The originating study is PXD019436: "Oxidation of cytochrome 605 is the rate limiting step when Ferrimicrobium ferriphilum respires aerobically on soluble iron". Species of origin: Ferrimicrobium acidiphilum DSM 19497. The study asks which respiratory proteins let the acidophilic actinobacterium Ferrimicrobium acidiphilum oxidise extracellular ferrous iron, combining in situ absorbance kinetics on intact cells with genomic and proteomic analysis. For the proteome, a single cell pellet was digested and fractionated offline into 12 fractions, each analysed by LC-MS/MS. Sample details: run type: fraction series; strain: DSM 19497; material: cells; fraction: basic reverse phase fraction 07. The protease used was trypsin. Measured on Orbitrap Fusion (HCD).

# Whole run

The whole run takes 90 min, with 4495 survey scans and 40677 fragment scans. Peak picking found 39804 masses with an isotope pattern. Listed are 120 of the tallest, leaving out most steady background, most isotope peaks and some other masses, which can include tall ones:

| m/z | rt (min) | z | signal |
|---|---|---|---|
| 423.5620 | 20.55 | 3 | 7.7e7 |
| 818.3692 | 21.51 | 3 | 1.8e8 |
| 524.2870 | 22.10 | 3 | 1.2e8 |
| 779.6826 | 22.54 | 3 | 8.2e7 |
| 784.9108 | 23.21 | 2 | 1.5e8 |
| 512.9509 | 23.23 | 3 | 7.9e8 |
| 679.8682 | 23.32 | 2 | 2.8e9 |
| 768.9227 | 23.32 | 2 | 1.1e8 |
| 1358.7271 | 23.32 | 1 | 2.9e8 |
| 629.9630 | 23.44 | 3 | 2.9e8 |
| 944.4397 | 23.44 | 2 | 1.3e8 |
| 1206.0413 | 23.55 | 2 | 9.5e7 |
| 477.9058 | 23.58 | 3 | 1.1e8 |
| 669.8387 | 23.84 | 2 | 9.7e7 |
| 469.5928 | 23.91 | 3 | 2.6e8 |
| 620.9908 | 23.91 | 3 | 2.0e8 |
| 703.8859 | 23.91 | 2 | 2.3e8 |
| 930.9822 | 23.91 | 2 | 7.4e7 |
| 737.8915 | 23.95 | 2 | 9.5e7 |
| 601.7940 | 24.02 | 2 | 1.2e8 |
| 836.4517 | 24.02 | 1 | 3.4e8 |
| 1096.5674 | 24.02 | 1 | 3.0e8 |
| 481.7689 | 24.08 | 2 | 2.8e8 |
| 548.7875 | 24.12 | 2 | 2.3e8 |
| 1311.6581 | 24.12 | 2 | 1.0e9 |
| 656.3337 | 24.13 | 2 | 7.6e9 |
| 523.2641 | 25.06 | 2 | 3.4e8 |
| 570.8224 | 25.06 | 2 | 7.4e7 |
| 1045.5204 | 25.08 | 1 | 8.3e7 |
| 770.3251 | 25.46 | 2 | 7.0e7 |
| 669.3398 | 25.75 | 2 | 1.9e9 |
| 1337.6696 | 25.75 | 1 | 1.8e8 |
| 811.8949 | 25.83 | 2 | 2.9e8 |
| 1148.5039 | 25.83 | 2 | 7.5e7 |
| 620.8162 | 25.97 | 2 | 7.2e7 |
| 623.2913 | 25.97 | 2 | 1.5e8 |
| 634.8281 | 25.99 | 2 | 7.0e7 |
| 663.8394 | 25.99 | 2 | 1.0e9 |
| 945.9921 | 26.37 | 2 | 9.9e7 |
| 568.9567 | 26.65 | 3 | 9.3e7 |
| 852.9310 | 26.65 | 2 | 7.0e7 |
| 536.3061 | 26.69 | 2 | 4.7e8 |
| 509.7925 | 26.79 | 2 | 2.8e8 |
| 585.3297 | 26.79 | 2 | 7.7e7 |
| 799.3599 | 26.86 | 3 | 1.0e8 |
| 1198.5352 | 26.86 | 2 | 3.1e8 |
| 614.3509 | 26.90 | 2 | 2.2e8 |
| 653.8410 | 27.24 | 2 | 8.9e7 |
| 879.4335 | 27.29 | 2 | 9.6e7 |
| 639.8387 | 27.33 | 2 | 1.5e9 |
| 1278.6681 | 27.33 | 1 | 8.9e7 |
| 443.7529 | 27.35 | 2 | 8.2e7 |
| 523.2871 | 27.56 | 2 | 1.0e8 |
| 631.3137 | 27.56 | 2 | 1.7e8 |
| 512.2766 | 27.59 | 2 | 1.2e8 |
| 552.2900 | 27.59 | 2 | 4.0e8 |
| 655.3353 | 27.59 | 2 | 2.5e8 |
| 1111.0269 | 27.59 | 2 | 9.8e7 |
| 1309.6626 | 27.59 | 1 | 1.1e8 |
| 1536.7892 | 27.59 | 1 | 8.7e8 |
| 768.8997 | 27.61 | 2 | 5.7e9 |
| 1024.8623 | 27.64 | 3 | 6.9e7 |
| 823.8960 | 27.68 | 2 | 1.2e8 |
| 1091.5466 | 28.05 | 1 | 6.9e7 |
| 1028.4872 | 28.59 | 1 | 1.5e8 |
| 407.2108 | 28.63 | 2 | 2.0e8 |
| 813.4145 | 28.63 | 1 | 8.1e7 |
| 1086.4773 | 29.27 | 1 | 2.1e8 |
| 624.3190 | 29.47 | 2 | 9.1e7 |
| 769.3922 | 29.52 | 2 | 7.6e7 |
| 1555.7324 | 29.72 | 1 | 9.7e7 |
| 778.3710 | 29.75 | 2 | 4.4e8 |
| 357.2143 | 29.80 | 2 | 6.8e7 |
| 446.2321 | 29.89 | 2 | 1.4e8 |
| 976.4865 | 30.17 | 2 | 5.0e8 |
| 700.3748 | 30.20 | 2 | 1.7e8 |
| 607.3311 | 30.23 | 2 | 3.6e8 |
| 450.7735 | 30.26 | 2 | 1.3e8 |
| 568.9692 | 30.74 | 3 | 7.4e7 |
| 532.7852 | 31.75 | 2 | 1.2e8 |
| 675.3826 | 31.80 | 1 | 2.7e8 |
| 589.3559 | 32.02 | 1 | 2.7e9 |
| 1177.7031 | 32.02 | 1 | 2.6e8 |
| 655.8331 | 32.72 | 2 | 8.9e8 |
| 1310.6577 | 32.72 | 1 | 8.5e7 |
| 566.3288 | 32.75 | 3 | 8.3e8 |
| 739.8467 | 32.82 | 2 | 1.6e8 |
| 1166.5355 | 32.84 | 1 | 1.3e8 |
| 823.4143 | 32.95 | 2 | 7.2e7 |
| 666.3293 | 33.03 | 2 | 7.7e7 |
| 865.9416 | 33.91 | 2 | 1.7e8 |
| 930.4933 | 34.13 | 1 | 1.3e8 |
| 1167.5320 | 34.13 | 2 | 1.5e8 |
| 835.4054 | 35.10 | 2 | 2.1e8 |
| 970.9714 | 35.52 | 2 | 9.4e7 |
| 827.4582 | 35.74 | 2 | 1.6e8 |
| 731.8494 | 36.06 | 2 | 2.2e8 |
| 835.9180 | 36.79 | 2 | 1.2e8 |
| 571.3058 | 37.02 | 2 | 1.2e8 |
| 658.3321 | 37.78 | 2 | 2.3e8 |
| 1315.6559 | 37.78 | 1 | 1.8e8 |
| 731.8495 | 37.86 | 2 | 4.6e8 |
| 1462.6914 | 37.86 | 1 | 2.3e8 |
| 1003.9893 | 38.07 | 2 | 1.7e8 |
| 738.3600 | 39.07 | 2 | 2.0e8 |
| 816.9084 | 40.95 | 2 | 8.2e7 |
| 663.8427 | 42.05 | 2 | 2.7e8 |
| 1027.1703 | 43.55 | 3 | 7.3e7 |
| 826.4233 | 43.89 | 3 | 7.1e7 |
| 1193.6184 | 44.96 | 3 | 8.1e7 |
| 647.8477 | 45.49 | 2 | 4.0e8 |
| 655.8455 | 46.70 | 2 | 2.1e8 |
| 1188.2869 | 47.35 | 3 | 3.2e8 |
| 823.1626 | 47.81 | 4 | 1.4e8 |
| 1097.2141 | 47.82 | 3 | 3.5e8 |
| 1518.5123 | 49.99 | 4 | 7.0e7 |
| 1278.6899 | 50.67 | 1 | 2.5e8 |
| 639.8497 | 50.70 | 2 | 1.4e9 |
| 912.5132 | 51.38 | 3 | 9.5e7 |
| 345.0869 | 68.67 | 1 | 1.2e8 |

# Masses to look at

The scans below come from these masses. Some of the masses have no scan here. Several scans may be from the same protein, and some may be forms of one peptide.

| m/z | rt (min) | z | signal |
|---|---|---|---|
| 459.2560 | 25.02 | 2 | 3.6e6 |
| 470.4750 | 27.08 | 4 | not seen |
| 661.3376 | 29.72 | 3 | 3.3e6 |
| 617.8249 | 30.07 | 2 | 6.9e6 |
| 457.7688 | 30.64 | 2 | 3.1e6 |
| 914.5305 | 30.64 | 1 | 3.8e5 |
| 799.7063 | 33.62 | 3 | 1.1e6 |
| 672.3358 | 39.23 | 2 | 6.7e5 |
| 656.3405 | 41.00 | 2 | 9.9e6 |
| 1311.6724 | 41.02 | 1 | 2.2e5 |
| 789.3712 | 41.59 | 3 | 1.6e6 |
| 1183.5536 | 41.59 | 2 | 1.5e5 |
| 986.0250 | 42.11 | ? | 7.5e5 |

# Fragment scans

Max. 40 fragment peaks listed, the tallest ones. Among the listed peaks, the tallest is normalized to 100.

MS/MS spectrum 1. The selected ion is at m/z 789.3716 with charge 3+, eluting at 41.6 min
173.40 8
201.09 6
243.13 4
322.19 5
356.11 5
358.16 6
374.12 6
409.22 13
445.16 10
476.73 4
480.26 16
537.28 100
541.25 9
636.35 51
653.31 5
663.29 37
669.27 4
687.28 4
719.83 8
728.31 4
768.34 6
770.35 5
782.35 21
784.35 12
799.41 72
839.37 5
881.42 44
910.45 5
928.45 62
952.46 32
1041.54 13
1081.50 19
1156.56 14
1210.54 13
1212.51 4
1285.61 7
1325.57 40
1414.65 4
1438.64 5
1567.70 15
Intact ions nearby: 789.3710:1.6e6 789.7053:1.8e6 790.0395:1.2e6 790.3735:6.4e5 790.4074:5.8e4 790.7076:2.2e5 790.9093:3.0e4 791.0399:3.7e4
Identified fragments: 201.09 internal AE, 243.13 internal LE, 322.19 y2, 356.11 internal EED-H2O, 358.16 internal EDL, 374.12 internal EED, 409.22 y3, 445.16 internal AEED, 476.73 b9++, 480.26 y4, 537.28 y5, 541.25 b10++, 636.35 y6, 653.31 b6, 663.29 b12++, 719.83 b13++, 782.35 b7, 784.35 b14++, 799.41 y7, 881.42 b8, 910.45 y8-H2O, 928.45 y8, 952.46 b9, 1041.54 y9, 1081.50 b10, 1156.56 y10, 1210.54 b11, 1285.61 y11, 1325.57 b12, 1414.65 y12, 1438.64 b13, 1567.70 b14
Suggested sequence: IAAHQ(+0.98)MEVAEEDLEYVGASFR, 0.90
Source protein: Carbon monoxide dehydrogenase large chain (cutL1, A0A0D8FW69)

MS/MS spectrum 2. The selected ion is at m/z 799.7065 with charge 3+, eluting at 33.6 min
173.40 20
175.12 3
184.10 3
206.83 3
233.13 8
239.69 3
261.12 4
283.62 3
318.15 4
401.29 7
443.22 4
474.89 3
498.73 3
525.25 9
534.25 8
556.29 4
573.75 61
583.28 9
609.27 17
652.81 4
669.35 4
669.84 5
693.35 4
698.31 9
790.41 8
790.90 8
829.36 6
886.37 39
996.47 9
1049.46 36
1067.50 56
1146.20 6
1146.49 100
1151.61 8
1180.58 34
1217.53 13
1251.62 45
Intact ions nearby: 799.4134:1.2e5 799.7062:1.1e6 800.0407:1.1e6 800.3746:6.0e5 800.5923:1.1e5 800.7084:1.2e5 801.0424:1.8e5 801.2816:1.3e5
Identified fragments: 175.12 y1, 233.13 internal PY-CO, 261.12 internal PY, 318.15 internal PYG, 443.22 b4, 498.73 b9++, 525.25 b10-H2O++, 534.25 b10++, 556.29 b5, 573.75 y10++, 583.28 y5, 609.27 y11++, 693.35 b6, 698.31 y6, 829.36 y7, 886.37 y8, 996.47 b9, 1067.50 b10, 1146.49 y10, 1180.58 b11, 1217.53 y11, 1251.62 b12
Suggested sequence: DVEVLHSDTAIAPYGMDTYGSR, 0.99
Source protein: Carbon monoxide dehydrogenase large chain (cutL1, A0A0D8FW69)

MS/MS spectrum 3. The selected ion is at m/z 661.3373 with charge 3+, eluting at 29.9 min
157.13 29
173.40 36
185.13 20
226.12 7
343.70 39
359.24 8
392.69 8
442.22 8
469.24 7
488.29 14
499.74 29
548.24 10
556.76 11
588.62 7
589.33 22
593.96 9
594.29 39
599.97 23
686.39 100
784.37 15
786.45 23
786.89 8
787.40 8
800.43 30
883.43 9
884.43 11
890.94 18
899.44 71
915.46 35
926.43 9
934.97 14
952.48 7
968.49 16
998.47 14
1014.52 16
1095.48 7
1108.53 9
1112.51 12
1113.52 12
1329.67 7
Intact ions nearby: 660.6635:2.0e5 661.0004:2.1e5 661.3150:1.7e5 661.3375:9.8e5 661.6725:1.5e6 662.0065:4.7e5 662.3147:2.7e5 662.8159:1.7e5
Identified fragments: 157.13 a2, 185.13 b2, 226.12 internal PQ, 343.70 y6++, 359.24 y3, 469.24 internal PQKD, 488.29 y4, 589.33 y5, 599.97 y15+++, 686.39 y6, 784.37 internal PQKDWE, 786.89 y13++, 787.40 y13++ iso1, 800.43 y7, 890.94 y15-NH3++, 899.44 y15++, 915.46 y8, 934.97 y16++, 968.49 b8, 1014.52 y9
Suggested sequence: LAPQKDWEVN(+0.98)NPTELAR, 0.95
Source protein: Catalase-peroxidase (katG, A0A0D8FQQ1)

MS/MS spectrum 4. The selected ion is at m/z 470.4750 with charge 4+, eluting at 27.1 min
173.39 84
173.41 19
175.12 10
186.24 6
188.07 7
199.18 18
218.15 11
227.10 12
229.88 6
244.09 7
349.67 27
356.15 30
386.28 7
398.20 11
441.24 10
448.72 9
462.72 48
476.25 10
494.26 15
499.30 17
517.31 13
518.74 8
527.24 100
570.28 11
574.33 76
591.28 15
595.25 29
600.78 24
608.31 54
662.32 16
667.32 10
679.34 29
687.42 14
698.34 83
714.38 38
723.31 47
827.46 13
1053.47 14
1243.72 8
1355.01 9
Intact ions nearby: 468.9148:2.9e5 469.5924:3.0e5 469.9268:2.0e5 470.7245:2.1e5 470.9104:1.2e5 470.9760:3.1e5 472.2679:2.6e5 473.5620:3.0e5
Identified fragments: 218.15 y2, 227.10 internal PE, 244.09 internal NE, 349.67 b5++, 356.15 internal PEE, 398.20 b6++, 441.24 b3, 462.72 b7++, 476.25 y4-H2O, 494.26 y4, 518.74 b8-NH3++, 527.24 b8++, 570.28 b4, 591.28 y10++, 600.78 b9++, 608.31 y5, 662.32 y6-NH3, 679.34 y6, 698.34 b5, 1053.47 b8
Suggested sequence: RFHQ(+0.98)QPEEFANEFAK, 0.80; or RFHQQ(+0.98)PEEFANEFAK, 0.15
The site of the modification is ambiguous.
Source protein: Catalase-peroxidase (katG, A0A0D8FQQ1)

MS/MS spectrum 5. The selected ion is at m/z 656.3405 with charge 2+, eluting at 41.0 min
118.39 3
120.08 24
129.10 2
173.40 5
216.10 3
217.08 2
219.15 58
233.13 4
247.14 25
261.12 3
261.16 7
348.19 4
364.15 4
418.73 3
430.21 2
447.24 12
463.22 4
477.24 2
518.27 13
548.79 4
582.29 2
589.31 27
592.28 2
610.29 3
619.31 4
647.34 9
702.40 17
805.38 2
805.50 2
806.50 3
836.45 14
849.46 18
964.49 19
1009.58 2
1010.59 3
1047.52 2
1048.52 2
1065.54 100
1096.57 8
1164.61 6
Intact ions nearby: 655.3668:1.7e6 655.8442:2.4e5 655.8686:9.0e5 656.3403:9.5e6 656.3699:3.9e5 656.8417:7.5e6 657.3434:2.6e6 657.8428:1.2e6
Identified fragments: 120.08 imm. F, 129.10 y1-H2O, 217.08 internal TD, 219.15 a2, 247.14 b2, 261.16 y2, 348.19 b3, 364.15 internal TDF, 430.21 y3-NH3, 447.24 y3, 463.22 b4, 477.24 internal TDFI, 518.27 y4, 582.29 a5, 589.31 y5, 592.28 b5-H2O, 610.29 b5, 647.34 prec-H2O++, 702.40 y6, 849.46 y7, 964.49 y8, 1047.52 y9-H2O, 1048.52 y9-H2O iso1, 1065.54 y9, 1164.61 y10
Suggested sequence: FVTDFIAAWNK, 0.99
Source protein: Catalase-peroxidase (katG, A0A0D8FQQ1)

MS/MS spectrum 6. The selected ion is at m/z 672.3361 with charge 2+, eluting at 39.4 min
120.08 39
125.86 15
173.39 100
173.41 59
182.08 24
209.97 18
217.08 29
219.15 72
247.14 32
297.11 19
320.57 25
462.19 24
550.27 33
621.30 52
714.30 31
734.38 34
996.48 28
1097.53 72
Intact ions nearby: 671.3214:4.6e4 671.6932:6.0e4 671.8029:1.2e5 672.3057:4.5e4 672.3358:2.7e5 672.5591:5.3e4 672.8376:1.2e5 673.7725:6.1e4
Compared with scan 5, this peptide measures about 31.99 Da heavier. Shared peaks include that scan's b2. Moved by the same mass: that scan's y4 to 550.27, y5 to 621.30, y6 to 734.38, y8 to 996.48, y9 to 1097.53.
Identified fragments: 120.08 imm. F, 217.08 internal TD, 219.15 a2, 247.14 b2, 462.19 y3-NH3, 550.27 y4, 621.30 y5, 734.38 y6, 996.48 y8, 1097.53 y9
Suggested sequence: FVTDFIAAW(+31.99)NK, 0.85; or something else, 0.15
Source protein: Catalase-peroxidase (katG, A0A0D8FQQ1)

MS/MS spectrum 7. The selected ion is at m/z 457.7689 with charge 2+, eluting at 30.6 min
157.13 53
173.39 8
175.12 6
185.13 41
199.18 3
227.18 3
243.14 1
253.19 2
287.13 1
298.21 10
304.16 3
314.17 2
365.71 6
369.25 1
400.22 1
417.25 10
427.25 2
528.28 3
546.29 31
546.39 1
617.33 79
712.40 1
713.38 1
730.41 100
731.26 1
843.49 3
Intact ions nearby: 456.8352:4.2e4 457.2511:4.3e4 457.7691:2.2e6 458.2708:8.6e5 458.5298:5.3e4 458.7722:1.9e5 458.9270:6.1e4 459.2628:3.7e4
Identified fragments: 157.13 a2, 175.12 y1, 185.13 b2, 199.18 internal LL-CO, 227.18 internal LL, 243.14 internal EL, 287.13 y2-NH3, 298.21 b3, 304.16 y2, 314.17 internal LAE, 365.71 y6++, 369.25 b4, 400.22 y3-NH3, 417.25 y3, 528.28 y4-H2O, 546.29 y4, 617.33 y5, 712.40 y6-H2O, 713.38 y6-NH3, 730.41 y6, 843.49 y7
Suggested sequence: ALLAELER, 0.99
Source protein: Formate hydrogenlyase subunit 5 (hycE, A0A0D8FQX4)

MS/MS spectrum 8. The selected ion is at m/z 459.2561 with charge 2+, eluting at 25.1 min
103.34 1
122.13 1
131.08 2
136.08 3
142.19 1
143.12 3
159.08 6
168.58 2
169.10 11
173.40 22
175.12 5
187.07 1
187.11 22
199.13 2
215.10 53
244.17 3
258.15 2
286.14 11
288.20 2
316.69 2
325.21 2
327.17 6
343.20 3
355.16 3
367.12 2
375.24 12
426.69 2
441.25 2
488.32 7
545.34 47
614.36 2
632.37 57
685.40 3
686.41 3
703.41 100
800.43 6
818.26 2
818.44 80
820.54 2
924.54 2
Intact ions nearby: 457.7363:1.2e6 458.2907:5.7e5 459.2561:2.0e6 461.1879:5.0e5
Identified fragments: 131.08 internal AS-CO, 159.08 internal AS, 175.12 y1, 187.07 internal DA, 187.11 a2, 215.10 b2, 258.15 a3, 286.14 b3, 288.20 y2, 316.69 y6++, 343.20 y7-H2O++, 355.16 b4-H2O, 375.24 y3, 488.32 y4, 545.34 y5, 614.36 y6-H2O, 632.37 y6, 685.40 y7-H2O, 703.41 y7, 800.43 y8-H2O, 818.44 y8
Suggested sequence: VDASGLSLR, 0.99
Source protein: Inner membrane protein YccS (yccS1, A0A0D8FUV6)

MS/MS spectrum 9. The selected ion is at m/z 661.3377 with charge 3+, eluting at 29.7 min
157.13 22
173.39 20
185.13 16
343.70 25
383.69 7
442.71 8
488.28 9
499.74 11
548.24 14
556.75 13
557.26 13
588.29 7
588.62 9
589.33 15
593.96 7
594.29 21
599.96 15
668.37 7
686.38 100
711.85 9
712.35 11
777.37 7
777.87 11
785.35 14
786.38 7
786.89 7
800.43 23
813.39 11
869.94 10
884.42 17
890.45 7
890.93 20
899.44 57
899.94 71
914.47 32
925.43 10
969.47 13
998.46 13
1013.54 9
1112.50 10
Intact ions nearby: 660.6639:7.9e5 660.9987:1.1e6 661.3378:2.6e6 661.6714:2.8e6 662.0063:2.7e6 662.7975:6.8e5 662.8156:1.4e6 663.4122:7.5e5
Same precursor as scan 3 and at about the same time. A modification may sit on another residue here, which would move the fragments between the two sites. The peaks in common include that scan's b2, y4, y5, y6, y6++, y7, y15++ and y15+++.
Identified fragments: 157.13 a2, 185.13 b2, 343.70 y6++, 488.28 y4, 589.33 y5, 599.96 y15+++, 668.37 y6-H2O, 686.38 y6, 785.35 internal PQ(+0.98)KDWE, 800.43 y7, 890.93 y15-NH3++, 899.44 y15++, 899.94 y15++ iso1, 914.47 y8, 969.47 b8, 1013.54 y9
Suggested sequence: LAPQ(+0.98)KDWEVNNPTELAR, 0.65; or something else, 0.35
Source protein: Catalase-peroxidase (katG, A0A0D8FQQ1), if the peptide is right

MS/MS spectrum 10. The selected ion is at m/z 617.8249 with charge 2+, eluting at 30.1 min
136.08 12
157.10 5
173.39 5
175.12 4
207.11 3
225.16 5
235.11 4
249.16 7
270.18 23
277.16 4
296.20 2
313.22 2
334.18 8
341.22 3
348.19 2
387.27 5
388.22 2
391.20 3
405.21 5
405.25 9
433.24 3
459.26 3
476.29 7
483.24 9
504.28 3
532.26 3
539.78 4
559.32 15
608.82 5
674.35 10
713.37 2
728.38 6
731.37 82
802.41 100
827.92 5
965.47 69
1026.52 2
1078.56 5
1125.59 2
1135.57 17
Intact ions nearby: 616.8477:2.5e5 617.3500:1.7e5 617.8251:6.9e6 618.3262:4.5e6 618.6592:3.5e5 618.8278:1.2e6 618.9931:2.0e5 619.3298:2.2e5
Identified fragments: 136.08 imm. Y, 157.10 b2, 175.12 y1, 207.11 internal YA-CO, 235.11 internal YA, 249.16 internal LY-CO, 270.18 b3, 277.16 internal LY, 334.18 internal GLY, 348.19 internal LYA, 387.27 y3, 405.25 a4, 433.24 b4, 476.29 a5, 483.24 y9++, 504.28 b5, 539.78 y10++, 559.32 y5, 608.82 prec-H2O++, 674.35 y6, 731.37 y7, 802.41 y8, 965.47 y9, 1078.56 y10, 1135.57 y11
Suggested sequence: VGLYAGDGDLVR, 0.99
Source protein: LL-diaminopimelate aminotransferase (dapL, A0A0D8FVU1)

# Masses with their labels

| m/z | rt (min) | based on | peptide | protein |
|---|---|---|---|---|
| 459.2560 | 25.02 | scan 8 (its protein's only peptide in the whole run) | VDASGLSLR | yccS1 (rests on one peptide) |
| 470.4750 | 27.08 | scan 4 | RFHQ(+0.98)QPEEFANEFAK (site uncertain) | katG |
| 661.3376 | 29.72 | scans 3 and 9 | LAPQKDWEVN(+0.98)NPTELAR | katG |
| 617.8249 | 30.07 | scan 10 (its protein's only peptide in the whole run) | VGLYAGDGDLVR | dapL (rests on one peptide) |
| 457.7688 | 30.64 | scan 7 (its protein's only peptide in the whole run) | ALLAELER | hycE (rests on one peptide) |
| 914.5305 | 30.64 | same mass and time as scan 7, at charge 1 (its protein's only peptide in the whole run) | ALLAELER | hycE (rests on one peptide) |
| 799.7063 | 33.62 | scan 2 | DVEVLHSDTAIAPYGMDTYGSR | cutL1 |
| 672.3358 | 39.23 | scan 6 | FVTDFIAAW(+31.99)NK | katG |
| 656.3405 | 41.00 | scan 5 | FVTDFIAAWNK | katG |
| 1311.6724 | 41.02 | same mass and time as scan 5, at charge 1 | FVTDFIAAWNK | katG |
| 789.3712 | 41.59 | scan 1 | IAAHQ(+0.98)MEVAEEDLEYVGASFR | cutL1 |
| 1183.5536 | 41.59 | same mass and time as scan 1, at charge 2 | IAAHQ(+0.98)MEVAEEDLEYVGASFR | cutL1 |
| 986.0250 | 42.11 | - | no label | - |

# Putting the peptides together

- Scans 1 and 2: 2 peptides of Carbon monoxide dehydrogenase large chain (cutL1, A0A0D8FW69). These scans cover residues 532-553 and 576-596 of its 792 residues.
- Scans 3, 4, 5 and 6: 3 peptides of Catalase-peroxidase (katG, A0A0D8FQQ1). These scans cover residues 389-403, 492-508 and 713-723 of its 733 residues. Scan 9 may belong here too.